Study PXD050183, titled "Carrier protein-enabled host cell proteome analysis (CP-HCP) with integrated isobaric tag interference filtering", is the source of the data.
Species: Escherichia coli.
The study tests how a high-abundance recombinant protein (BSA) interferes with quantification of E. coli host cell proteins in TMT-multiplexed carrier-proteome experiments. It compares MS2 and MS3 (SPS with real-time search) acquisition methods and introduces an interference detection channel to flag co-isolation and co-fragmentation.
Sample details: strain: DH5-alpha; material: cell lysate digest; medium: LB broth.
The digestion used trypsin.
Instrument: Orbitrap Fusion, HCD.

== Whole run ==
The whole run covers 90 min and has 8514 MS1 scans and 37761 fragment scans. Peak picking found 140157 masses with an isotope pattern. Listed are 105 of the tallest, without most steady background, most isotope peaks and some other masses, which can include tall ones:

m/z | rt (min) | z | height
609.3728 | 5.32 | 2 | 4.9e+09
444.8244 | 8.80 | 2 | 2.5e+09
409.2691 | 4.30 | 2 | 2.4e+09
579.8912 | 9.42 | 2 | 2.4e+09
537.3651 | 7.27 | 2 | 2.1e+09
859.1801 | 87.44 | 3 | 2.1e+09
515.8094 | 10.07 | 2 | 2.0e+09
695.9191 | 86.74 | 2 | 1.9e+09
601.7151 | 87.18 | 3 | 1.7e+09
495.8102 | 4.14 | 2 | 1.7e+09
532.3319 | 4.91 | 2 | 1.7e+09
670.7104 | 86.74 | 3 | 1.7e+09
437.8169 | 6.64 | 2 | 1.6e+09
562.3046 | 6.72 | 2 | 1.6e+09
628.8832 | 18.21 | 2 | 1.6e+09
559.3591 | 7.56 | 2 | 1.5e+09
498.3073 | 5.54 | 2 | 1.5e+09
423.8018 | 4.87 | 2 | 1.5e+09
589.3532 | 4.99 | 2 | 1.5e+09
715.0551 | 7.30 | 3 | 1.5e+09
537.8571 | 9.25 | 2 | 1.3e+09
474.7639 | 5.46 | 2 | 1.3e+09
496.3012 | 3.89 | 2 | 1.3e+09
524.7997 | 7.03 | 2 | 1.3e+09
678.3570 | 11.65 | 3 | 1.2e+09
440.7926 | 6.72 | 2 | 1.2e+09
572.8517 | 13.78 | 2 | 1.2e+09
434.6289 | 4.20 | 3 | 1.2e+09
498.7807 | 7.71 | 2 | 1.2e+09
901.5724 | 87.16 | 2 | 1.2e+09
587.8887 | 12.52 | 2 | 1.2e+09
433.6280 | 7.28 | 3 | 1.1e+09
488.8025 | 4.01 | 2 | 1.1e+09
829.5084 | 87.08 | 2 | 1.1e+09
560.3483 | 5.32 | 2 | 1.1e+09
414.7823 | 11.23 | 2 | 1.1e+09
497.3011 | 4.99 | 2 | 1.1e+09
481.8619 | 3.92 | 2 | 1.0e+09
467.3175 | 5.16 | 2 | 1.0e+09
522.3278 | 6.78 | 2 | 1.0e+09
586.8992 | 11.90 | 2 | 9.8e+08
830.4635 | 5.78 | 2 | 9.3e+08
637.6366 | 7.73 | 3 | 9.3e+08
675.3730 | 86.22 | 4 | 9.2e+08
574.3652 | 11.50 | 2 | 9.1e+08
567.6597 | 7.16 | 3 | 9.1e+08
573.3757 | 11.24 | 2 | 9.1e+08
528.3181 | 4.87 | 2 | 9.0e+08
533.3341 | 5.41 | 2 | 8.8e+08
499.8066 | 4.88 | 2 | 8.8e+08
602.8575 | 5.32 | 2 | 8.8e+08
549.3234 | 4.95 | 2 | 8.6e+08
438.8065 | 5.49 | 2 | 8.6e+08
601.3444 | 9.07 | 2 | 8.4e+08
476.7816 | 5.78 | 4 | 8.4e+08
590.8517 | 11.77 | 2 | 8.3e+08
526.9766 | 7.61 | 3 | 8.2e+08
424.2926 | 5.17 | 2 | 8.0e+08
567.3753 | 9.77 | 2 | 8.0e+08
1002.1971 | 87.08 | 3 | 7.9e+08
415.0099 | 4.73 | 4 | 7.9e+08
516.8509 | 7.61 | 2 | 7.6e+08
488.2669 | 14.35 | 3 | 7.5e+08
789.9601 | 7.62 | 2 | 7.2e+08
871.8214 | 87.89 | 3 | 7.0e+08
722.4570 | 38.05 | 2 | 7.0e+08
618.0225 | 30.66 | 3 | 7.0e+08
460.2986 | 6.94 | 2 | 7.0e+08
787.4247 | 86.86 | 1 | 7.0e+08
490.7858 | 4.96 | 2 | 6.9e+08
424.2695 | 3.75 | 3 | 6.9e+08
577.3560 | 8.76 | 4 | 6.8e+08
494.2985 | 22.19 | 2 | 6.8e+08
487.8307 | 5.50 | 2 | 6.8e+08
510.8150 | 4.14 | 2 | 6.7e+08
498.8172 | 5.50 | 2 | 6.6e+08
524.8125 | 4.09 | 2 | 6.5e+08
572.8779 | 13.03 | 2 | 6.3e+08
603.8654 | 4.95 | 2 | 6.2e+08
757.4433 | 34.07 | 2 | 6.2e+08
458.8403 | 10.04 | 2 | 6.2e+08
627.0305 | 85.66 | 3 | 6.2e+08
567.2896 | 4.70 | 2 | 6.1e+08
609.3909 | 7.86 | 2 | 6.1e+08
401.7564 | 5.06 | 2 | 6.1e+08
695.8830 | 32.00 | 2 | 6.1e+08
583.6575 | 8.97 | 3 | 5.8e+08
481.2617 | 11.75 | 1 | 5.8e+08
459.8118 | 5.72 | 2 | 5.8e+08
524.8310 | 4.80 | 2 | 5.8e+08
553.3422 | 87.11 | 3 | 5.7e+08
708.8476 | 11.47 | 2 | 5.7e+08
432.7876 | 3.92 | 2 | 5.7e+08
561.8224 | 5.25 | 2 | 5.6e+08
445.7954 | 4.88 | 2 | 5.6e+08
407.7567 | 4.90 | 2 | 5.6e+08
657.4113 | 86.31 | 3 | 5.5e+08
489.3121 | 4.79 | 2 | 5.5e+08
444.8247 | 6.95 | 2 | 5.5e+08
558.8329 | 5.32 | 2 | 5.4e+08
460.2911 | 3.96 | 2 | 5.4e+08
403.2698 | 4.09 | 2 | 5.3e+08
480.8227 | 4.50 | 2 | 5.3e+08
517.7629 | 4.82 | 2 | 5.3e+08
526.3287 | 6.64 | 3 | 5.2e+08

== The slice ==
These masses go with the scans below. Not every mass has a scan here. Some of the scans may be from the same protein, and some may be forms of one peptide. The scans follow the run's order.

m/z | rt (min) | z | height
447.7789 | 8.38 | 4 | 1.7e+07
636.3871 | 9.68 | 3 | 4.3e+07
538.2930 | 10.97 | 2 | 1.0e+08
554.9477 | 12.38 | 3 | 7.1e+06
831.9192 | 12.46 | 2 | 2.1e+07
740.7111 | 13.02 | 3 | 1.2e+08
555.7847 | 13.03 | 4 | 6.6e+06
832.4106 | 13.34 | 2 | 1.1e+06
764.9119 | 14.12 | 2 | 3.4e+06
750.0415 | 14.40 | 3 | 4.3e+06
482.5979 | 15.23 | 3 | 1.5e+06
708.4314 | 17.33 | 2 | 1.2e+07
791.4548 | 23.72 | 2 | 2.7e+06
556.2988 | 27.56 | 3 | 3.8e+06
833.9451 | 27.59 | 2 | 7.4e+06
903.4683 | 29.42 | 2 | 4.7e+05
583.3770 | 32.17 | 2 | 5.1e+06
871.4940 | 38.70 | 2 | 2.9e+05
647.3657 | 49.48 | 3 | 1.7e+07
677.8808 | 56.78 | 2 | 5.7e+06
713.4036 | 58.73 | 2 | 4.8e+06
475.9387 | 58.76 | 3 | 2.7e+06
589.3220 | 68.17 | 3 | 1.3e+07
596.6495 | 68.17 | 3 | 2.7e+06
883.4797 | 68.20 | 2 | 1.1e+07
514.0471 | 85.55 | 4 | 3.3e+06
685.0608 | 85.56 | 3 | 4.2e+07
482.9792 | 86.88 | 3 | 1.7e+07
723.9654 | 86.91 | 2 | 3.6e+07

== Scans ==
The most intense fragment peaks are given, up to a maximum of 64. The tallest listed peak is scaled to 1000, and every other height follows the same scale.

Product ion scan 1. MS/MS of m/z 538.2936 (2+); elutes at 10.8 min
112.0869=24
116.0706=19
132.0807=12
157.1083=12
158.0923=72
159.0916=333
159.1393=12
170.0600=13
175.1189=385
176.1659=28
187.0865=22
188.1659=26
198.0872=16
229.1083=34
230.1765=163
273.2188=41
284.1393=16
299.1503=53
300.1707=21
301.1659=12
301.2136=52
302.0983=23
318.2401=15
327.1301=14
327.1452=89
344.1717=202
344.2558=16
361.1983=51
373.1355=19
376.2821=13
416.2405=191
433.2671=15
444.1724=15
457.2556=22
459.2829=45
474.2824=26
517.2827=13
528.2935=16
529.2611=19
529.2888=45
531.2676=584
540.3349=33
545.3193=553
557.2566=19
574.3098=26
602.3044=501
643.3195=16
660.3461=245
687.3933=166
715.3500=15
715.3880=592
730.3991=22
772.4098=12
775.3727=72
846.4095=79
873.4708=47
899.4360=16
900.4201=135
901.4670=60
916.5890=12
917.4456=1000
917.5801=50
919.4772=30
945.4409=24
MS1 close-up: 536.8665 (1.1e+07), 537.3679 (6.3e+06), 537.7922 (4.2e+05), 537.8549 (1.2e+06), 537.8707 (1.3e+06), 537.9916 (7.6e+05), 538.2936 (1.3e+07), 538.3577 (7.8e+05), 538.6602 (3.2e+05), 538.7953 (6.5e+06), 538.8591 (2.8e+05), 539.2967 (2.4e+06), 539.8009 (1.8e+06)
Ions assigned:
ion	m/z
b5	715.39
y4	545.32
b4	602.30
y1	175.12
Imm-W	159.09
y5	660.35
y2-NH3	344.17
y1-NH3	158.09
y6	775.37
b6	901.47
y2	361.20
a6	873.47
parent-H2O^2	529.29
y3	474.28
Imm-R-NH3	112.09
internal DDA	302.10
y3-NH3	457.26
internal LW	300.17
y4-NH3	528.29
y5-NH3	643.32
y1-H2O	157.11
Potential peptides:
  [+229.1629]-ADDALWR, probability 99%

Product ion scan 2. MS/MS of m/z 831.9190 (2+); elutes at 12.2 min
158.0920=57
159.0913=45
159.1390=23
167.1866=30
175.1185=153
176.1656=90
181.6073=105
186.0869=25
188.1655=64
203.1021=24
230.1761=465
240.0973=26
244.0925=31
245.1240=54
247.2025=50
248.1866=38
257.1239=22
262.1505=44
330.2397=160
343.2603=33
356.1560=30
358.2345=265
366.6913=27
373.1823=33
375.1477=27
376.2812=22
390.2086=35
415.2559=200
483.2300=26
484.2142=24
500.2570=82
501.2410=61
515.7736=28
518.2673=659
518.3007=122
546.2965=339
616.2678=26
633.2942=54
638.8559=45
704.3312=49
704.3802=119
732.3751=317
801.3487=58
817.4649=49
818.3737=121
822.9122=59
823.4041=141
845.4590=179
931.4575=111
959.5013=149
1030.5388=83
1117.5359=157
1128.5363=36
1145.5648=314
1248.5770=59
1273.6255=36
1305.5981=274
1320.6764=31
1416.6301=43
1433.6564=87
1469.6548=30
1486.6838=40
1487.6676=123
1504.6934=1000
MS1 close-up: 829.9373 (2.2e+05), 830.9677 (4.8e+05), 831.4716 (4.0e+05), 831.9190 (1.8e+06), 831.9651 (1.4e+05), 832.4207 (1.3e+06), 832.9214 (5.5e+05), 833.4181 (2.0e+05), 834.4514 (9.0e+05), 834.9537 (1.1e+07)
Ions assigned:
ion	m/z
y4	518.27
b4	732.38
b8	1145.56
y11	1305.60
b5	845.46
y9	1117.54
y1	175.12
b6	959.50
parent-NH3^2	823.40
a3	518.30
y7	818.37
y8	931.46
b7	1030.54
y4-H2O	500.26
y4-NH3	501.24
parent-H2O^2	822.91
y10	1248.58
y7-NH3	801.35
y1-NH3	158.09
y2-NH3	245.12
y5	633.29
y6	704.33
Imm-W	159.09
y2	262.15
b8-NH3	1128.54
b9	1273.63
y3	390.21
y3-NH3	373.18
internal DQ	244.09
internal GMW	375.15
y5-NH3	616.27
internal NA	186.09
internal QQ	257.12
Potential peptides:
  [+229.1629]-QGMWLNADQQSR, probability 99%

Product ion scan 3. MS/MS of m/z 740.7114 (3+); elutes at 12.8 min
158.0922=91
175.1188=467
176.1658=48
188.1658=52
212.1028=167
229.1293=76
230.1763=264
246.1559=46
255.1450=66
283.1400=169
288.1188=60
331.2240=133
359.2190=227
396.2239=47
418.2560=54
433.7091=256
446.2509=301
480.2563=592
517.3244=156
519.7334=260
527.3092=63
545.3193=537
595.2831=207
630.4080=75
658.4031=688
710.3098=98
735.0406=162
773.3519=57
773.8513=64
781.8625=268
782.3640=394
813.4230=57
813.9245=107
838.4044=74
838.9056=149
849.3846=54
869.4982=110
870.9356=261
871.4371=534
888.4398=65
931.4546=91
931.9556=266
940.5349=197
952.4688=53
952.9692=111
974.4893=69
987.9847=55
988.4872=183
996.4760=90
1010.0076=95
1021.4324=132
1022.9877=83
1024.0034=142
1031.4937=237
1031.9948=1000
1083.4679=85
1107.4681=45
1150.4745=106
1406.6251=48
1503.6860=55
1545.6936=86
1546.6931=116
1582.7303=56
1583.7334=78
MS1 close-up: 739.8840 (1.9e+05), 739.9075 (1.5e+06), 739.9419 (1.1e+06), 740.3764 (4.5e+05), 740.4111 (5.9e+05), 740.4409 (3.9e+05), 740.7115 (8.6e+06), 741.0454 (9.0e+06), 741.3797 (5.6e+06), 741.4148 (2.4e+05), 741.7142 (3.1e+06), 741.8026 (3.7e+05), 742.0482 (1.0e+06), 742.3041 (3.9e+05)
Ions assigned:
ion	m/z
b4	658.40
y4	480.26
b15^2 iso1	871.44
y1	175.12
y15^2 iso1	782.36
y15^2	781.86
b15^2	870.94
y9^2	519.73
y7^2	433.71
y5	595.28
b8	940.53
internal PGGA	283.14
internal PGG	212.10
y16^2 iso1	838.91
y9-NH3	1021.43
y15-NH3 iso1	1546.69
b16^2 iso1	952.97
b7	869.50
b14^2 iso1	813.92
y10-NH3	1150.47
y6	710.31
y18^2	931.45
y1-NH3	158.09
y15-NH3	1545.69
y2-NH3	229.13
y16^2	838.40
y15-NH3^2 iso1	773.85
b14^2	813.42
y15-NH3^2	773.35
b17^2	987.98
y7-NH3	849.38
b16^2	952.47
internal PGGAI	396.22
y2	246.16
Potential peptides:
  [+229.1629]-ESVLPGGAIEGDRDDYAAR, probability 99%

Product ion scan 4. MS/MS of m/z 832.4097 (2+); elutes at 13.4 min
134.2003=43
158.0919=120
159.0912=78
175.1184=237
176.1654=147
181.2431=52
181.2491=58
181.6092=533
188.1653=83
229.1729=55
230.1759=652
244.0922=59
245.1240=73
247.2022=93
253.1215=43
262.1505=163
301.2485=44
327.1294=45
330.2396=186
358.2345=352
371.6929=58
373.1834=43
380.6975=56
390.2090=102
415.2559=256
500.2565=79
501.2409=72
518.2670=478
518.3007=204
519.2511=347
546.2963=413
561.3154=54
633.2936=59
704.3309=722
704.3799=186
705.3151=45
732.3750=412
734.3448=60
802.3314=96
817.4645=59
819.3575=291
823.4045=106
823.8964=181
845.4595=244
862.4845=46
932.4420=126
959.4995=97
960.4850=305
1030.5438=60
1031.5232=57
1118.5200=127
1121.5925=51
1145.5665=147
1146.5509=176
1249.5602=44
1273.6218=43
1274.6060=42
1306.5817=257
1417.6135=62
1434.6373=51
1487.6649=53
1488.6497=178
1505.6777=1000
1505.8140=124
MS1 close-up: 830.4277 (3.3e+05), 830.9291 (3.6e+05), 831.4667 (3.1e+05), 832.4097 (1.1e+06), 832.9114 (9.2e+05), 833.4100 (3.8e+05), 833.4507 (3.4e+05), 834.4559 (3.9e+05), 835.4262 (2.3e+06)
Compared with scan 2, the neutral mass is about 0.98 Da heavier. Shared peaks include that scan's b4, b5, y1, y2, y3, y4, y5 and y6. Moved by the same mass: scan 2's b6 to 960.49, b7 to 1031.52, b8 to 1146.55, b9 to 1274.61, y7 to 819.36.
Ions assigned:
ion	m/z
y6	704.33
y4	518.27
b4	732.38
b6	960.49
y7	819.36
y11	1306.58
b5	845.46
y1	175.12
a3	518.30
parent-NH3^2	823.90
b8	1146.55
y2	262.15
y9	1118.52
y8	932.44
y1-NH3	158.09
parent-H2O^2	823.40
y3	390.21
y7-NH3	802.33
y4-H2O	500.26
Imm-W	159.09
y2-NH3	245.12
y4-NH3	501.24
y5	633.29
internal DQ	244.09
b7	1031.52
y10	1249.56
y3-NH3	373.18
b9	1274.61
Potential peptides:
  [+229.1629]-QGMWLN[+0.9840]ADQQSR, probability 98%

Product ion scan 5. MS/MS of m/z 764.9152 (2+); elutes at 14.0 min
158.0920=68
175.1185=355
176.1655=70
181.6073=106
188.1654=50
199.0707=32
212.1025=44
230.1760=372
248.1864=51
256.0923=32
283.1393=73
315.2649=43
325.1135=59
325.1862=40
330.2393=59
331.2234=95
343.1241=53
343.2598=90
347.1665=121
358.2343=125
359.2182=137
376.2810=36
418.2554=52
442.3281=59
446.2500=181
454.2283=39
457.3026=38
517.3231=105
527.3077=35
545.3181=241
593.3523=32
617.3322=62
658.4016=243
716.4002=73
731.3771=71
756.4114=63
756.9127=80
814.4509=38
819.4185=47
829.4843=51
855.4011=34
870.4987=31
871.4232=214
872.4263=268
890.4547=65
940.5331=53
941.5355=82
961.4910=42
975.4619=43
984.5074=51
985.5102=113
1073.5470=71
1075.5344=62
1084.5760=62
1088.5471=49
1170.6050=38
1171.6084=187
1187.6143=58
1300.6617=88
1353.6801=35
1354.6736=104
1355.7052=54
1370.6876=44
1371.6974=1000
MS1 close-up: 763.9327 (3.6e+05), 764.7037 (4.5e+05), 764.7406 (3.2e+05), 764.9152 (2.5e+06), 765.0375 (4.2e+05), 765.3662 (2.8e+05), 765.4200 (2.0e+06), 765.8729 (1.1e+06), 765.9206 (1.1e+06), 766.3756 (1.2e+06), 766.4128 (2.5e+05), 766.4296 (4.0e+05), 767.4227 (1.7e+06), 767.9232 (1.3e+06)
Compared with scan 3, the neutral mass is about 691.30 Da lighter. Recurring here: that scan's b4, b8 and y1.
Ions assigned:
ion	m/z
y1	175.12
b4	658.40
b3	545.32
y9	871.42
b2	446.25
b1	359.22
y3	347.17
a3	517.32
a1	331.22
parent-NH3^2 iso1	756.91
internal PGGA	283.14
y1-NH3	158.09
parent-NH3^2	756.41
b8	940.53
a2	418.26
y10	984.51
internal PGG	212.10
internal LPGG	325.19
y12	1170.61
b3-H2O	527.31
Potential peptides:
  [+229.1629]-ESVLPGGAIEGDR, probability 99%

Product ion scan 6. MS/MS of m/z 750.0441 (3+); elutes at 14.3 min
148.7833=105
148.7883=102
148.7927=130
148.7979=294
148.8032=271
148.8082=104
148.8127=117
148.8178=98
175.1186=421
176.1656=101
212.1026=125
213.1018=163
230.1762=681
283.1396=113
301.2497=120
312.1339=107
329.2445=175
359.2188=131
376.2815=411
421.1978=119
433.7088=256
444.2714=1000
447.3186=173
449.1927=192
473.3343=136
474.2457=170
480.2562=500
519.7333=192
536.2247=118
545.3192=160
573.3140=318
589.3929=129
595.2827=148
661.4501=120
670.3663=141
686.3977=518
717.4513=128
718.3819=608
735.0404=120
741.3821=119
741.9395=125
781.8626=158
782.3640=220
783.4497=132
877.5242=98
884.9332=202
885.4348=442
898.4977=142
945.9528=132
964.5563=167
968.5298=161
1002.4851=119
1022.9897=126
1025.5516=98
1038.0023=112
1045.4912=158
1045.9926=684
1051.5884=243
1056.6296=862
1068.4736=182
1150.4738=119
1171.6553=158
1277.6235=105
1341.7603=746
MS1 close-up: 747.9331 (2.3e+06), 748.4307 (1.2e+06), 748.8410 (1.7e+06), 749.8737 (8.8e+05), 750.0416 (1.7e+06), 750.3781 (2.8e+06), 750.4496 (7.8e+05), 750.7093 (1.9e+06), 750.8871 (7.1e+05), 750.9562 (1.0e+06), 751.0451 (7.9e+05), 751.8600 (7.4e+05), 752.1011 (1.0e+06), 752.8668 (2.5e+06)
Against scan 3, the neutral mass is about 28.00 Da heavier. Recurring here: scan 3's y1, y4, y5, y7^2, y9^2 and y15^2. Moved by the same mass, divided by the ion's charge: scan 3's b4 to 686.40, b8 to 968.53, b15^2 to 884.93.
Ions assigned:
ion	m/z
b4	686.40
y4	480.26
y1	175.12
b3	573.31
y7^2	433.71
y15^2 iso1	782.36
b15^2	884.93
y9^2	519.73
b2	474.25
b8	968.53
a3	545.32
y15^2	781.86
y5	595.28
b5	783.45
b1	359.22
internal PGG	212.10
y10-NH3	1150.47
internal PGGA	283.14
Potential peptides:
  [+229.1629]-ES[+27.9949]VLPGGAIEGDRDDYAAR, probability 90%

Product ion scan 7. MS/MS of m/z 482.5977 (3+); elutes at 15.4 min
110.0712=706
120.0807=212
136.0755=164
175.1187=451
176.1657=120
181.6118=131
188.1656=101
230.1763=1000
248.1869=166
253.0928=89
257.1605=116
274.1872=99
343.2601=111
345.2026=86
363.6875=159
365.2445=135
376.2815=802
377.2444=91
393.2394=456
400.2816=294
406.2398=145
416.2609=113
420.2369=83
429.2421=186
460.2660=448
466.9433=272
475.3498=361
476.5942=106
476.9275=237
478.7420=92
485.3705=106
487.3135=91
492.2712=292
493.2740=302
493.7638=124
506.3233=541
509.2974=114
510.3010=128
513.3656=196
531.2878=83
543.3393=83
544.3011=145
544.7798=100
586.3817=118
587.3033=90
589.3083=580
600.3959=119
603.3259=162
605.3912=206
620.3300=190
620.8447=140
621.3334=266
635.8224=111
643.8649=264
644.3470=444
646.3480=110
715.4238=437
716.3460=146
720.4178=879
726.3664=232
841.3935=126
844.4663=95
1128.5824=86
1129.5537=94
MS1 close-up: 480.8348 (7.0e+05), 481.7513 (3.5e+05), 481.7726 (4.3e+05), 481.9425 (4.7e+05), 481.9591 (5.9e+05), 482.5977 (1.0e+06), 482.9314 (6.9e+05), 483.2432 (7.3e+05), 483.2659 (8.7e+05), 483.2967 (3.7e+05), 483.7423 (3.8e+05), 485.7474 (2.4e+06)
Ions assigned:
ion	m/z
b4	720.42
Imm-H	110.07
y4	589.31
b2	506.32
y1	175.12
y3	460.27
y5	726.37
b3	605.39
b5^2	429.24
Imm-Y	136.08
y5^2	363.69
y6	841.39
b6^2	493.76
y2-NH3	257.16
parent-H2O^3	476.59
y2	274.19
internal DH	253.09
b5-H2O^2	420.24
Potential peptides:
  [+229.1629]-YLVDHEWVR, probability 99%

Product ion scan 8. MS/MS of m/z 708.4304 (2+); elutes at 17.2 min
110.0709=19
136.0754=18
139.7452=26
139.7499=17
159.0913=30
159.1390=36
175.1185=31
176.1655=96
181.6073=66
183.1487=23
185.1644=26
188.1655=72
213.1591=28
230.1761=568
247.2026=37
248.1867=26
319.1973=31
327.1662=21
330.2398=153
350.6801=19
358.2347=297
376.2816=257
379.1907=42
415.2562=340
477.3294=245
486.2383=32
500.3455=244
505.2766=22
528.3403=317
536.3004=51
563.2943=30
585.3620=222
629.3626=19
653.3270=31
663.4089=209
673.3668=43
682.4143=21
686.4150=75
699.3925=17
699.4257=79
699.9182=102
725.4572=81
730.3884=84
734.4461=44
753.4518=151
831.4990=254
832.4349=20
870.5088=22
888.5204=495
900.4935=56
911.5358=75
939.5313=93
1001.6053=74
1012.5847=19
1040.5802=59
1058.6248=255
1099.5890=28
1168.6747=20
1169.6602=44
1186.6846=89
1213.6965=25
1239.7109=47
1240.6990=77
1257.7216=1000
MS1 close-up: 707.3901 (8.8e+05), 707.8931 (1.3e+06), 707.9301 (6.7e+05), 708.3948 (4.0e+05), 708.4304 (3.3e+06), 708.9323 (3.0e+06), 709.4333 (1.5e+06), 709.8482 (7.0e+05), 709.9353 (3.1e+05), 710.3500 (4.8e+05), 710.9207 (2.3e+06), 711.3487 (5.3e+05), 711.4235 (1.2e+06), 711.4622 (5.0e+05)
Ions assigned:
ion	m/z
y6	888.52
b2	415.26
b3	528.34
b1	358.23
y1	376.28
y8	1058.62
y5	831.50
y2	477.33
a3	500.35
b4	585.36
y3	663.41
a1	330.24
b6	753.45
parent-NH3^2	699.92
b7	939.53
a6	725.46
parent-H2O^2	699.43
a7	911.54
y7	1001.61
b8	1040.58
y4	734.45
Imm-W	159.09
y6-H2O	870.51
b5	682.41
a8	1012.58
Potential peptides:
  [+229.1629]-QGIGPAWTK[+229.1629], probability 99%

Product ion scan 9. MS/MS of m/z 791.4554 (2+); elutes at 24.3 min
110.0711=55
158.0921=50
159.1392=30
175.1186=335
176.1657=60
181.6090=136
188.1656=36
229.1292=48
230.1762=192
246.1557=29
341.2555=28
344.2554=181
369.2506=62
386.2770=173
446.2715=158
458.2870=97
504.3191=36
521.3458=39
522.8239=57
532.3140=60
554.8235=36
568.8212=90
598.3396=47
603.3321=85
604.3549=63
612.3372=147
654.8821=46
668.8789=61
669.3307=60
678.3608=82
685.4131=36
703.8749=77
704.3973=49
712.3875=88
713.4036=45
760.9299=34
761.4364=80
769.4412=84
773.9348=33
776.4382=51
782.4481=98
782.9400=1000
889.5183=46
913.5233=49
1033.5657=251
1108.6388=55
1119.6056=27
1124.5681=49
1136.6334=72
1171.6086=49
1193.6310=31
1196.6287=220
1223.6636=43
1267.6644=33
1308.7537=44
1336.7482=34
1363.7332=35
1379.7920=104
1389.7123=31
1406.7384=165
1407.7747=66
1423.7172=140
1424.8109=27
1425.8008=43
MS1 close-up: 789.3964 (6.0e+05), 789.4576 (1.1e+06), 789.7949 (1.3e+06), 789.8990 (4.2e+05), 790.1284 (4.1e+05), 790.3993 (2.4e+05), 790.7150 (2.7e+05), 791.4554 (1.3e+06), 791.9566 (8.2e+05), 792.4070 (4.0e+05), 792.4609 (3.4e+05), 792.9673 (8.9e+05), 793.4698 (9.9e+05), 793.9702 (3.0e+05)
Ions assigned:
ion	m/z
parent-NH3^2	782.94
y1	175.12
y9	1033.57
y10	1196.63
b1	386.28
y4	446.27
b8^2	612.34
a10	1379.79
parent-H2O^2	782.45
b7^2	568.82
b8-H2O^2	603.33
b7	1136.63
b10	1407.77
b9^2	668.88
b2-NH3	532.31
a7	1108.64
b4-NH3	776.44
y1-NH3	158.09
b10^2	704.40
y2-NH3	229.13
b5-NH3	889.52
a9	1308.75
b8	1223.66
a2	521.35
b9	1336.75
y2	246.16
b7-NH3	1119.61
Potential peptides:
  [+229.1629]-RYPFLTESLAR, probability 99%

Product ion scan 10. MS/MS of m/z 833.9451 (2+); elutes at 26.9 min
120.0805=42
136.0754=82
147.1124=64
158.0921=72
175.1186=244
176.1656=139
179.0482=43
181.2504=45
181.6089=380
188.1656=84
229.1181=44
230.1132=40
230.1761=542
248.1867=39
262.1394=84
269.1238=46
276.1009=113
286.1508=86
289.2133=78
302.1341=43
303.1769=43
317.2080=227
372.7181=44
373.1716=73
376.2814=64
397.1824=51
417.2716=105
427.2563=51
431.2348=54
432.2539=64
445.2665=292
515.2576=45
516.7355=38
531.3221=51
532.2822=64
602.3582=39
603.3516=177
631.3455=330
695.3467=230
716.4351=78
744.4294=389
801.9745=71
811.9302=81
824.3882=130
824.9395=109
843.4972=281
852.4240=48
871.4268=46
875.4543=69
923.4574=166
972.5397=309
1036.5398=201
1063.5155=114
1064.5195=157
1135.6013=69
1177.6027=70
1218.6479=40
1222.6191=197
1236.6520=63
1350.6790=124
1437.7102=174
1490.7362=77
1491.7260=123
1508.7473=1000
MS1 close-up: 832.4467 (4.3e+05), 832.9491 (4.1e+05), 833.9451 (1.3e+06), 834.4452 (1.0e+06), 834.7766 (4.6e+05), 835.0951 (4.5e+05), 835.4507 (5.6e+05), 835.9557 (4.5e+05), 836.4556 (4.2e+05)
Ions assigned:
ion	m/z
b4	744.43
b3	631.35
b6	972.54
b2	445.27
b5	843.50
y1	175.12
y5	695.35
y8	1036.54
y9	1222.62
a3	603.35
y7	923.46
y6	824.39
y10	1350.68
parent-H2O^2	824.94
a2	417.27
y2-NH3	286.15
Imm-Y	136.08
y1-NH3	158.09
b7	1135.60
y4	532.28
b8	1236.65
y3	431.23
b2-H2O	427.26
y4-NH3	515.26
internal VE	229.12
y2	303.18
b8-H2O	1218.65
internal TQ	230.11
Potential peptides:
  [+229.1629]-SQWLVEYTQQR, probability 99%

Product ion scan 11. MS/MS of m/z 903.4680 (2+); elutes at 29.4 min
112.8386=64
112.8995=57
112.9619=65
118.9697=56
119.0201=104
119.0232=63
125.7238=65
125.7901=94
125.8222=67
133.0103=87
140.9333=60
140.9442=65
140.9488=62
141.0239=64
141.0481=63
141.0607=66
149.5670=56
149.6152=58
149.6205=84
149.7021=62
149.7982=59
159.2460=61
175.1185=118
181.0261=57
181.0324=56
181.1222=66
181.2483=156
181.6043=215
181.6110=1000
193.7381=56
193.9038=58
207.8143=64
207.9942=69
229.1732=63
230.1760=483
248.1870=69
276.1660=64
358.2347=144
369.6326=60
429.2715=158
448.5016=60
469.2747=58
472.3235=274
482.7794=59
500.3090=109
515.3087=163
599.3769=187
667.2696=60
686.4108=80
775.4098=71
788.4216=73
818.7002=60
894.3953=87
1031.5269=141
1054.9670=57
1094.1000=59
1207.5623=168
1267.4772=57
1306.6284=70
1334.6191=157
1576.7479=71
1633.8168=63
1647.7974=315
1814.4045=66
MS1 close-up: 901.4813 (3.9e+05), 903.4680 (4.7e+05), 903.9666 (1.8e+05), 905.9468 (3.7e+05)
Ions assigned:
ion	m/z
y4	472.32
b5	599.38
y11	1207.56
b3	429.27
b12	1334.62
b2	358.23
b9	1031.53
y1	175.12
b4	500.31
b6	686.41
y7	775.41
y12	1306.63
Potential peptides:
  [+229.1629]-GAAAVSTDEMGDIIAR, probability 99%

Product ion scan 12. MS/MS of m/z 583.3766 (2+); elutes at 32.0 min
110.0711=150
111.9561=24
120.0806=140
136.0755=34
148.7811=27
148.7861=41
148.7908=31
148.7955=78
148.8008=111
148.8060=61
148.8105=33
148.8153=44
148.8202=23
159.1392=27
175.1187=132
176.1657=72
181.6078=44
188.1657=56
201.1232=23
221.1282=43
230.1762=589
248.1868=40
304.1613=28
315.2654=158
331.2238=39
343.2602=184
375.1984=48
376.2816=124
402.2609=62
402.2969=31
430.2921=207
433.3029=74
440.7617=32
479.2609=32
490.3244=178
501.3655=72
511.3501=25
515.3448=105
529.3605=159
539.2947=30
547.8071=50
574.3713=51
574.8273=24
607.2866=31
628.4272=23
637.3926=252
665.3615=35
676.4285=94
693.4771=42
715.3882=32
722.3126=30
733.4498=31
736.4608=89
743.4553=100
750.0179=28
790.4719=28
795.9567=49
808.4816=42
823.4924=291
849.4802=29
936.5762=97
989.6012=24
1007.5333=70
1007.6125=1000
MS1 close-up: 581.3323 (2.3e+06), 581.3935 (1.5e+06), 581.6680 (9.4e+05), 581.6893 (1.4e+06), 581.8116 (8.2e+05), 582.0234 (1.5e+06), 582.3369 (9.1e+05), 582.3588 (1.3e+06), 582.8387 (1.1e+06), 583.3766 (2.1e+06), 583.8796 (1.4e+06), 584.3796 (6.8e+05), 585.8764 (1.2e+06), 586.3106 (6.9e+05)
Ions assigned:
ion	m/z
y6	823.49
y4	637.39
b2	430.29
b1	343.26
y3	490.32
b3	529.36
a1	315.27
Imm-F	120.08
y1	376.28
b4	676.43
y5	736.46
y2	433.30
a3	501.37
parent-H2O^2	574.37
a2	402.30
b5	733.45
b6	790.47
b3-H2O	511.35
Potential peptides:
  [+229.1629]-LSVFGGK[+229.1629], probability 99%

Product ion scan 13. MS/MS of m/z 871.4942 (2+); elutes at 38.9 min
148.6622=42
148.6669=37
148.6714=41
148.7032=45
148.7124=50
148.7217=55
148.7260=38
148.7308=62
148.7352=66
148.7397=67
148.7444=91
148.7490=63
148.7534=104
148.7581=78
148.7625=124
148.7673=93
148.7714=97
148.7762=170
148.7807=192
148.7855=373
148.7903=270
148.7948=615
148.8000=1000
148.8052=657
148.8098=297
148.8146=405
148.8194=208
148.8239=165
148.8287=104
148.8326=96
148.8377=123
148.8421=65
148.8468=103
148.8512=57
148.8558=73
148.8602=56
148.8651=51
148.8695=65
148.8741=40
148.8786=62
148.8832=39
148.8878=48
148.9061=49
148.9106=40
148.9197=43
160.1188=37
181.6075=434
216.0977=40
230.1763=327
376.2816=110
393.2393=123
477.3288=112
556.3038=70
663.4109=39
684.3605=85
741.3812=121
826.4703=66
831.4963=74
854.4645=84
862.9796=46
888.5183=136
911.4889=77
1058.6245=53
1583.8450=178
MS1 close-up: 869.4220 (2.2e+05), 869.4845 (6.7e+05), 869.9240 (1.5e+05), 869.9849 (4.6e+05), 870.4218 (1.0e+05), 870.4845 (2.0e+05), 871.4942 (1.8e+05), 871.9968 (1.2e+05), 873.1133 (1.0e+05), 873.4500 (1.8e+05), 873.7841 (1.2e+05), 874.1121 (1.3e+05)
Against scan 8, this peptide measures about 326.13 Da heavier. Recurring here: scan 8's y1, y2, y3, y5, y6 and y8. Moved by the same mass: that scan's b1 to 684.36 (b3 here), b2 to 741.38 (b4 here), b3 to 854.46 (b5 here), b4 to 911.49 (b6 here).
Ions assigned:
ion	m/z
y6	888.52
b1	393.24
b4	741.38
y2	477.33
y1	376.28
b3	684.36
b5	854.46
b6	911.49
y5	831.50
b2	556.30
a5	826.47
y8	1058.62
parent-NH3^2	862.98
y3	663.41
Potential peptides:
  [+229.1629]-YYQGIGPAWTK[+229.1629], probability 90%

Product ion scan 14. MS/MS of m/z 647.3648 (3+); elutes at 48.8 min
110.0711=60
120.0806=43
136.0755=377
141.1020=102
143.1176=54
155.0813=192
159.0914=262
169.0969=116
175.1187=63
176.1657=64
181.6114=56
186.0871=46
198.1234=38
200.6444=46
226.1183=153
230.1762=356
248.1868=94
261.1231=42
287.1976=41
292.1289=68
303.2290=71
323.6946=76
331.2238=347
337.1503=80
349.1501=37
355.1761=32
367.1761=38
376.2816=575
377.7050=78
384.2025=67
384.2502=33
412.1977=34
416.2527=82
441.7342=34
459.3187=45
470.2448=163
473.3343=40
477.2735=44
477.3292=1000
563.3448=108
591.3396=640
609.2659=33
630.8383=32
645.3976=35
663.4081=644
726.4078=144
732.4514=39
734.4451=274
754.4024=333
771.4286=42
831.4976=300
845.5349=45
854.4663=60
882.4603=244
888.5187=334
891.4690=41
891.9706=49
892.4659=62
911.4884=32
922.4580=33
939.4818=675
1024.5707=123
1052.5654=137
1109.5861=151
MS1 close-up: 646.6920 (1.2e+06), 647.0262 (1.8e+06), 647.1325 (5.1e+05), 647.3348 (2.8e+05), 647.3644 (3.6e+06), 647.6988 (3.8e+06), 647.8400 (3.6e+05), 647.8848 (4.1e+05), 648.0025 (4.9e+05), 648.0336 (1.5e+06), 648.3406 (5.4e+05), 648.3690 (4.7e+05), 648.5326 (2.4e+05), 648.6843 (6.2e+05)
Compared with scan 13, this peptide measures about 198.10 Da heavier. The peaks in common include that scan's y1, y2, y3, y5 and y6. Moved by the same mass: scan 13's b1 to 591.34 (b3 here), b2 to 754.40 (b4 here), b3 to 882.46 (b5 here), b4 to 939.48 (b6 here), b5 to 1052.57 (b7 here).
Ions assigned:
ion	m/z
y2	477.33
b6	939.48
y3	663.41
b3	591.34
y1	376.28
Imm-Y	136.08
b1	331.22
y6	888.52
b4	754.40
y5	831.50
y4	734.45
Imm-W	159.09
b5	882.46
internal GP	155.08
internal GPA	226.12
b8	1109.59
a4	726.41
b7	1052.57
a7	1024.57
internal PA	169.10
a3	563.34
internal PA-CO	141.10
y5^2	416.25
y3-NH3^2	323.69
a1	303.23
internal YQ	292.13
a5	854.47
internal QG	186.09
y2-H2O	459.32
internal PY	261.12
internal YQG	349.15
y3-H2O	645.40
internal GPAW	412.20
b6-NH3	922.46
a6	911.49
internal PAW	355.18
Potential peptides:
  [+229.1629]-TPYYQGIGPAWTK[+229.1629], probability 99%

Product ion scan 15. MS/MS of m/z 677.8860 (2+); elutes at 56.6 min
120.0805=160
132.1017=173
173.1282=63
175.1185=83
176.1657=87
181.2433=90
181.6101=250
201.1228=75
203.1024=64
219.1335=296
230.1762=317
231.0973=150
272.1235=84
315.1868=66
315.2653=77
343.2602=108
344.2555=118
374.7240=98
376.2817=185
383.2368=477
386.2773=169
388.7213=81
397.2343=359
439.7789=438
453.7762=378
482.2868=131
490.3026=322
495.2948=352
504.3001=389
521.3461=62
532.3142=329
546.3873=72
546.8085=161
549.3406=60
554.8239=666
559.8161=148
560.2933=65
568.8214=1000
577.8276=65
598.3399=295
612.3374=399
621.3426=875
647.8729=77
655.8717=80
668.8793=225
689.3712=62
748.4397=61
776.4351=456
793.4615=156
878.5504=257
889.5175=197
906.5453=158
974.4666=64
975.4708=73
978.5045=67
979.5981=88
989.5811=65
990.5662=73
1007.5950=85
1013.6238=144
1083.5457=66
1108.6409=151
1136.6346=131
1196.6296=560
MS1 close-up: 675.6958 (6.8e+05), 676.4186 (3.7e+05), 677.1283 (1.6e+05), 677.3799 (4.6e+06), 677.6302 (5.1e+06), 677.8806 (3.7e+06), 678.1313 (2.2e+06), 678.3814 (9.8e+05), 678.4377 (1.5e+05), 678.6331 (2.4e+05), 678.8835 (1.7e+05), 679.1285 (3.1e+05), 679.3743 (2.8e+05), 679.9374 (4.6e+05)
Relative to scan 9, the neutral mass is about 227.14 Da lighter. Shared peaks include scan 9's b1, b7, b7^2 and b8^2. Moved by the same mass: scan 9's y4 to 219.13 (y2 here).
Ions assigned:
ion	m/z
b7^2	568.82
b4-NH3	776.44
b8^2	612.34
b6^2	504.30
b5^2	453.78
b4^2	397.23
b6-H2O^2	495.29
b2-NH3	532.31
y2	219.13
a5	878.55
parent-H2O^2	668.88
b5-NH3	889.52
y1	132.10
b1	386.28
Imm-F	120.08
b5	906.55
b4	793.46
a7	1108.64
internal TE	231.10
b7-H2O^2	559.82
b7	1136.63
a6	979.60
b6	1007.60
b4-NH3^2	388.72
y2-H2O	201.12
b6-NH3	990.57
b6-H2O	989.58
internal TE-CO	203.10
a2	521.35
b2	549.34
Potential peptides:
  [+229.1629]-RYPFLTESL, probability 99%

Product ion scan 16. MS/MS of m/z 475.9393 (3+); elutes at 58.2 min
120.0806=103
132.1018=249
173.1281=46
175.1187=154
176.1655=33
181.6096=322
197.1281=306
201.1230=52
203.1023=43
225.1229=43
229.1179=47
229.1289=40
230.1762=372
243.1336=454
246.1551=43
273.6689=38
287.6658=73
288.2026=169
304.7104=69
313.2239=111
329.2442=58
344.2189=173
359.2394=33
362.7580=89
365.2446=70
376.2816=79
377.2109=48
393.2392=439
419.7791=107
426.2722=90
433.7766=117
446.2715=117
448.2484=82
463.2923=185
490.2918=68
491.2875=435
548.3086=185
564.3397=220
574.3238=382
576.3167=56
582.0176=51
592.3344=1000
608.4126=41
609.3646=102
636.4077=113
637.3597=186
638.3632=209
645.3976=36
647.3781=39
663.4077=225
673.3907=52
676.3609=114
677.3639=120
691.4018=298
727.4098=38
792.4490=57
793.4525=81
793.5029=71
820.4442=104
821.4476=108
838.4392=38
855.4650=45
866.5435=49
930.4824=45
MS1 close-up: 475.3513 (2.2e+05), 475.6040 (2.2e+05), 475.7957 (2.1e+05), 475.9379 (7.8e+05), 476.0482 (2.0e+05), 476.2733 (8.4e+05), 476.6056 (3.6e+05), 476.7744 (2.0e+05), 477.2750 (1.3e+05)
Compared with scan 9, this peptide measures about 156.10 Da lighter. The peaks in common include that scan's y1, y2 and y4.
Ions assigned:
ion	m/z
b3	637.36
y1	175.12
y4	446.27
y6	676.36
Imm-F	120.08
a3	609.36
y2	246.16
y2-NH3	229.13
y3	359.24
Potential peptides:
  [+229.1629]-YPFLTESLAR, probability 99%

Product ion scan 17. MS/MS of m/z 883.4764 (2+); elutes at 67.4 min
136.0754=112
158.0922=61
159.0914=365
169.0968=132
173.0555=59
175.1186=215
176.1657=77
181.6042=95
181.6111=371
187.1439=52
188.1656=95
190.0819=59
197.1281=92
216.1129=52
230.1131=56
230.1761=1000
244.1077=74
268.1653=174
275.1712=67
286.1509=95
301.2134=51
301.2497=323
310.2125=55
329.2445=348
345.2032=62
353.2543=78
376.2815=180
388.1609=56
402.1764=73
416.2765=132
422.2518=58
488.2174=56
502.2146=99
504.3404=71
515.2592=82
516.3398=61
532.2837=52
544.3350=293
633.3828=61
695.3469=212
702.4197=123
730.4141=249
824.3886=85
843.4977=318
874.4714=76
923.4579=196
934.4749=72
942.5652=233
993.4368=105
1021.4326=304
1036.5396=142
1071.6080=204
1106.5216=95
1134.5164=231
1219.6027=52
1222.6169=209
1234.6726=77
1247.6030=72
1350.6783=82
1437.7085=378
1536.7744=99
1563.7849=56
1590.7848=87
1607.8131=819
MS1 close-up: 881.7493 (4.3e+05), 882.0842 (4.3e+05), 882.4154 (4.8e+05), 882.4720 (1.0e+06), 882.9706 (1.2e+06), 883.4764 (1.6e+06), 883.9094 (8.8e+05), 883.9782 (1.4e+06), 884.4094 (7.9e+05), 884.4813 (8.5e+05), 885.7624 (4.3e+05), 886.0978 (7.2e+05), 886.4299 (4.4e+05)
Relative to scan 10, the neutral mass is about 99.06 Da heavier. Recurring here: that scan's y1, y4, y5, y6, y7, y8, y9 and y10. Shifted by that mass: that scan's b2 to 544.34 (b3 here), b3 to 730.41 (b4 here), b4 to 843.50 (b5 here), b5 to 942.57 (b6 here), b6 to 1071.61 (b7 here).
Ions assigned:
ion	m/z
y11	1437.71
Imm-W	159.09
b1	329.24
a1	301.25
b5	843.50
b3	544.34
b4	730.41
b6	942.57
y1	175.12
y5	695.35
y9	1222.62
b7	1071.61
y7	923.46
y8	1036.54
b2	416.28
Imm-Y	136.08
y2-NH3	286.15
y6	824.39
y4-NH3	515.26
y10	1350.68
b8	1234.67
parent-H2O^2	874.47
internal SQW	402.18
a3	516.34
y1-NH3	158.09
internal TQ	230.11
y4	532.28
Potential peptides:
  [+229.1629]-VSQWLVEYTQQR, probability 99%

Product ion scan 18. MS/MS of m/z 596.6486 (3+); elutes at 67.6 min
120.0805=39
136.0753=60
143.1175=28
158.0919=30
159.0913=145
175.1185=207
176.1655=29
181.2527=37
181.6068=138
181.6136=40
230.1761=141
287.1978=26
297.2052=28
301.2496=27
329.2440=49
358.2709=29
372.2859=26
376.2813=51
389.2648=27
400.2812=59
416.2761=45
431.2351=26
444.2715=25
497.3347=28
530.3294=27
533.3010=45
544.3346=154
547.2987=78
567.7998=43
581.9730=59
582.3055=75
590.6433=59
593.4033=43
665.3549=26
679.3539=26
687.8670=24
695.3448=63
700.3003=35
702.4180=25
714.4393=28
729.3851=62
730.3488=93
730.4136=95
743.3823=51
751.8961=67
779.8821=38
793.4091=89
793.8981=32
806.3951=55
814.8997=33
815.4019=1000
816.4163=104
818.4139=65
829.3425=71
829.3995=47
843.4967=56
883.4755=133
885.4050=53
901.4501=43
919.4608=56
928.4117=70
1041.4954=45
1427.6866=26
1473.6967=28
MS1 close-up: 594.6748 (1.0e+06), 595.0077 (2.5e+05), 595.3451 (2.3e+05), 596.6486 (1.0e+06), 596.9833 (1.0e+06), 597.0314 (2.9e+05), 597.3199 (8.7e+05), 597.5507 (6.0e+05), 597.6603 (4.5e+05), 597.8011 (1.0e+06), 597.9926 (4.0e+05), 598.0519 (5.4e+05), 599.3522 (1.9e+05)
Relative to scan 17, this peptide measures about 21.99 Da heavier. Recurring here: that scan's b1, b2, b3, b4, b5, y1 and y5.
Ions assigned:
ion	m/z
y1	175.12
b3	544.33
Imm-W	159.09
b4	730.41
y11^2	730.35
y6-NH3	829.34
y7-NH3	928.41
y5	695.34
Imm-Y	136.08
parent-H2O^3	590.64
b5	843.50
b1	329.24
b2	416.28
y8-NH3	1041.50
y1-NH3	158.09
a1	301.25
y3	431.24
a4	702.42
Potential peptides:
  [+229.1629]-VSQWLVEYTQQR + a sodium ion in place of a proton (+21.982 Da) (site open), probability 90%

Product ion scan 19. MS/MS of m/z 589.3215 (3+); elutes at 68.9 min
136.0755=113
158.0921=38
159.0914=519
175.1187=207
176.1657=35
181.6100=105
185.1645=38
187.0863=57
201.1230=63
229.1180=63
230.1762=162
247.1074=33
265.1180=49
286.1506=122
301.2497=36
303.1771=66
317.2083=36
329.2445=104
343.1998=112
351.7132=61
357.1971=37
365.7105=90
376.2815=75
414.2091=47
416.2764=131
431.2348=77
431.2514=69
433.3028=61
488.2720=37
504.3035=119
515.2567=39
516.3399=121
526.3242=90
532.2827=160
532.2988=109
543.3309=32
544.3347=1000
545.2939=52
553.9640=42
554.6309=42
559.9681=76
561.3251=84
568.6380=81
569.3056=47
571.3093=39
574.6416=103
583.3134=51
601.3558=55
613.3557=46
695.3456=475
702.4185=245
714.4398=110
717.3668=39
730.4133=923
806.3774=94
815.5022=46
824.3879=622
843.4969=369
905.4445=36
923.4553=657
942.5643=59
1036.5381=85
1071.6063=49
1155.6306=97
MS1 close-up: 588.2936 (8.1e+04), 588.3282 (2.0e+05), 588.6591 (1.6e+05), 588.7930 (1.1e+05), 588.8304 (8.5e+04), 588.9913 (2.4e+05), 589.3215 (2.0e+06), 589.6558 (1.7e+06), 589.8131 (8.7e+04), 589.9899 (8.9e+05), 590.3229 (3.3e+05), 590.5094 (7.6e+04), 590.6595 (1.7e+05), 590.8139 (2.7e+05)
The same neutral mass as scan 17, at another charge, but 2 min later. Recurring here: that scan's b6, b7, y1, y4, y5, y6, y7 and y8.
Ions assigned:
ion	m/z
b3	544.33
b4	730.41
y7	923.46
y6	824.39
Imm-W	159.09
y5	695.35
b5	843.50
y1	175.12
y4	532.28
b2	416.28
y2-NH3	286.15
a3	516.34
Imm-Y	136.08
b1	329.24
y6-H2O	806.38
b3-H2O	526.32
y8	1036.54
y3	431.23
y2	303.18
internal VE-CO	201.12
internal VE	229.12
b6	942.56
parent-H2O^3	583.31
internal YT	265.12
b7	1071.61
y3-NH3	414.21
a5	815.50
y4-NH3	515.26
y1-NH3	158.09
y7-H2O	905.44
internal YT-H2O	247.11
Potential peptides:
  [+229.1629]-VSQWLVEYTQQR, probability 99%

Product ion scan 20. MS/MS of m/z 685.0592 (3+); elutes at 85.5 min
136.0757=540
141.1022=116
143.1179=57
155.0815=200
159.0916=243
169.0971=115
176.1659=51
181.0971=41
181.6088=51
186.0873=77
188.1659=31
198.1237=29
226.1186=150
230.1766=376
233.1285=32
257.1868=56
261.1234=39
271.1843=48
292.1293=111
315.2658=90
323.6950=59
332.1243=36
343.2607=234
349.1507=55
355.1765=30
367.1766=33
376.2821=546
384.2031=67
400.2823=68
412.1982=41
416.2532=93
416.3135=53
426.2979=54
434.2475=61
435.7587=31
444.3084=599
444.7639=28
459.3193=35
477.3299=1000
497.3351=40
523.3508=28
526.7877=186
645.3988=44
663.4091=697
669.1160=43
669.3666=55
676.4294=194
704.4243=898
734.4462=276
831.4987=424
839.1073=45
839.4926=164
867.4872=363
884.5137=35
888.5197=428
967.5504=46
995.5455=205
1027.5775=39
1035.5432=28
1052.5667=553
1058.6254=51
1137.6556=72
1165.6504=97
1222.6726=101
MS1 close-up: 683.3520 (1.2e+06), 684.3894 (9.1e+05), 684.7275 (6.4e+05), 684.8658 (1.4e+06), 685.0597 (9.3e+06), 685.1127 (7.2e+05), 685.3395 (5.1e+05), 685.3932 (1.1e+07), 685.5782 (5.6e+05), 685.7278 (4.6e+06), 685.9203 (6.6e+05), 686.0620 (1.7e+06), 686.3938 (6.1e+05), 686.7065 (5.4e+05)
Compared with scan 14, the neutral mass is about 113.08 Da heavier. Shared peaks include that scan's y1, y2, y3, y4, y5, y5^2 and y6. Moved by the same mass: that scan's b1 to 444.31 (b2 here), b3 to 704.42 (b4 here), b4 to 867.49 (b5 here), b5 to 995.55 (b6 here), b6 to 1052.57 (b7 here).
Ions assigned:
ion	m/z
y2	477.33
b4	704.42
y3	663.41
b2	444.31
b7	1052.57
y1	376.28
Imm-Y	136.08
y6	888.52
y5	831.50
b5	867.49
y4	734.45
Imm-W	159.09
b1	343.26
b6	995.55
internal GP	155.08
a4	676.43
a5	839.49
internal GPA	226.12
internal PA-CO	141.10
internal PA	169.10
internal YQ	292.13
b9	1222.67
b8	1165.65
y5^2	416.25
a1	315.27
internal QG	186.09
a8	1137.66
y3-NH3^2	323.70
internal YQG	349.15
b2-H2O	426.30
a2	416.31
y8	1058.63
a6	967.55
y3-H2O	645.40
internal GPAW	412.20
internal PY	261.12
y2-H2O	459.32
internal PY-CO	233.13
y6-H2O^2	435.76
internal PAW	355.18
b3-H2O	523.35
y6^2	444.76
b7-NH3	1035.54
Potential peptides:
  [+229.1629]-LTPYYQGIGPAWTK[+229.1629], probability 99%

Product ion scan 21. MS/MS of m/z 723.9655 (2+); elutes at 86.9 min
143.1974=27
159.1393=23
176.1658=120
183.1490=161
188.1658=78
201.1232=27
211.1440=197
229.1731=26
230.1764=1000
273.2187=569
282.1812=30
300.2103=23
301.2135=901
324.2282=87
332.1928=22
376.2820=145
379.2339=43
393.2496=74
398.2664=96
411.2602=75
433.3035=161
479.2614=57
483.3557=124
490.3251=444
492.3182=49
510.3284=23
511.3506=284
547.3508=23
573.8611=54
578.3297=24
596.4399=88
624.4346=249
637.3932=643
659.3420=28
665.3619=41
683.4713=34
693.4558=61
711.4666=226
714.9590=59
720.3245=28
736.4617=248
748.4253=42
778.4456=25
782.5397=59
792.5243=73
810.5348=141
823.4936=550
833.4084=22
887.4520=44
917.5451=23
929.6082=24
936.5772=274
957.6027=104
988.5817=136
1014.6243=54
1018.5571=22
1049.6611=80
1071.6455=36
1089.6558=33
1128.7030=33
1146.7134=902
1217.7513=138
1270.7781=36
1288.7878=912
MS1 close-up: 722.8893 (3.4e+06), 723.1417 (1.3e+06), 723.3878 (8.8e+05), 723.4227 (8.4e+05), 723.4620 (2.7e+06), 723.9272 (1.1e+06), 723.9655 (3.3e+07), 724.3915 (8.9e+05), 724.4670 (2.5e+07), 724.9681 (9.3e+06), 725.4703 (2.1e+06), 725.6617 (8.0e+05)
Compared with scan 12, the neutral mass is about 281.18 Da heavier. The peaks in common include scan 12's y1, y2, y3, y4, y5 and y6. Moved by the same mass: scan 12's b1 to 624.43 (b4 here), b2 to 711.47 (b5 here), b3 to 810.53 (b6 here), b4 to 957.60 (b7 here), b5 to 1014.62 (b8 here).
Ions assigned:
ion	m/z
y9	1146.71
b1	301.21
y4	637.39
a1	273.22
y6	823.49
y3	490.33
b3	511.35
y7	936.58
b4	624.43
y5	736.46
b5	711.47
internal PL	211.14
internal PL-CO	183.15
y2	433.30
y1	376.28
b6	810.53
a3	483.36
b7	957.60
b2	398.27
a4	596.44
internal PLL	324.23
y8	1049.66
internal PLLS	411.26
b6-H2O	792.52
b5-H2O	693.46
parent-H2O^2	714.96
a6	782.54
y9^2	573.86
b8	1014.62
b9	1071.65
a5	683.47
y9-H2O	1128.70
internal LS	201.12
a7	929.61
Potential peptides:
  [+229.1629]-APLLSVFGGK[+229.1629], probability 99%

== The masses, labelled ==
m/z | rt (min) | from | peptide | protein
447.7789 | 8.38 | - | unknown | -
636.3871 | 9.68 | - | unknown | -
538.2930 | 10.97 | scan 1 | [+229.1629]-ADDALWR | glpD
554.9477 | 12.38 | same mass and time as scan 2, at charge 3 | [+229.1629]-QGMWLNADQQSR | glpD
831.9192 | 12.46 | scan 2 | [+229.1629]-QGMWLNADQQSR | glpD
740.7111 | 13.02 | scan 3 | [+229.1629]-ESVLPGGAIEGDRDDYAAR | glpD
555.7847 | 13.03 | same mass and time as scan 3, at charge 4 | [+229.1629]-ESVLPGGAIEGDRDDYAAR | glpD
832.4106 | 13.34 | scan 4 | [+229.1629]-QGMWLN[+0.9840]ADQQSR | glpD
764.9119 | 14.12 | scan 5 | [+229.1629]-ESVLPGGAIEGDR | glpD
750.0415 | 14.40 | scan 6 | [+229.1629]-ES[+27.9949]VLPGGAIEGDRDDYAAR | glpD
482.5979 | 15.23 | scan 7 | [+229.1629]-YLVDHEWVR | glpD
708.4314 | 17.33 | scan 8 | [+229.1629]-QGIGPAWTK[+229.1629] | glpD
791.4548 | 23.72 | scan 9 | [+229.1629]-RYPFLTESLAR | glpD
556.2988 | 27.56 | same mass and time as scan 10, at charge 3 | [+229.1629]-SQWLVEYTQQR | glpD
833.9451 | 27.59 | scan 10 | [+229.1629]-SQWLVEYTQQR | glpD
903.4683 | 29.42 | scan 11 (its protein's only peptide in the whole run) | [+229.1629]-GAAAVSTDEMGDIIAR | leuB (rests on one peptide)
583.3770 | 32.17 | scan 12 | [+229.1629]-LSVFGGK[+229.1629] | glpD
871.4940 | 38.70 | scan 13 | [+229.1629]-YYQGIGPAWTK[+229.1629] | glpD
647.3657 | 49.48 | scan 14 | [+229.1629]-TPYYQGIGPAWTK[+229.1629] | glpD
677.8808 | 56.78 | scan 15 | [+229.1629]-RYPFLTESL | glpD
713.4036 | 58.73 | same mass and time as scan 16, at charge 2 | [+229.1629]-YPFLTESLAR | glpD
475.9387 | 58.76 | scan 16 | [+229.1629]-YPFLTESLAR | glpD
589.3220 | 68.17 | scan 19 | [+229.1629]-VSQWLVEYTQQR | glpD
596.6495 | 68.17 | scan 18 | [+229.1629]-VSQWLVEYTQQR plus a sodium ion in place of a proton (+21.982 Da), site not determined | glpD
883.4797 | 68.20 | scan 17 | [+229.1629]-VSQWLVEYTQQR | glpD
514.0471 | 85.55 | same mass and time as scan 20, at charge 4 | [+229.1629]-LTPYYQGIGPAWTK[+229.1629] | glpD
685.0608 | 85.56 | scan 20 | [+229.1629]-LTPYYQGIGPAWTK[+229.1629] | glpD
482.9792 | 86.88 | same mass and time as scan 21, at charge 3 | [+229.1629]-APLLSVFGGK[+229.1629] | glpD
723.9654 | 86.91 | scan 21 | [+229.1629]-APLLSVFGGK[+229.1629] | glpD

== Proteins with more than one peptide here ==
- Scans 1, 2, 3, 4, 5, 6, 7, 8, 9, 10, 12, 13, 14, 15, 16, 17, 18, 19, 20 and 21: 16 peptides of Aerobic glycerol-3-phosphate dehydrogenase (glpD, P13035). These scans cover residues 345-354, 369-401, 405-415, 453-461, 463-469 and 473-496 of its 501 residues.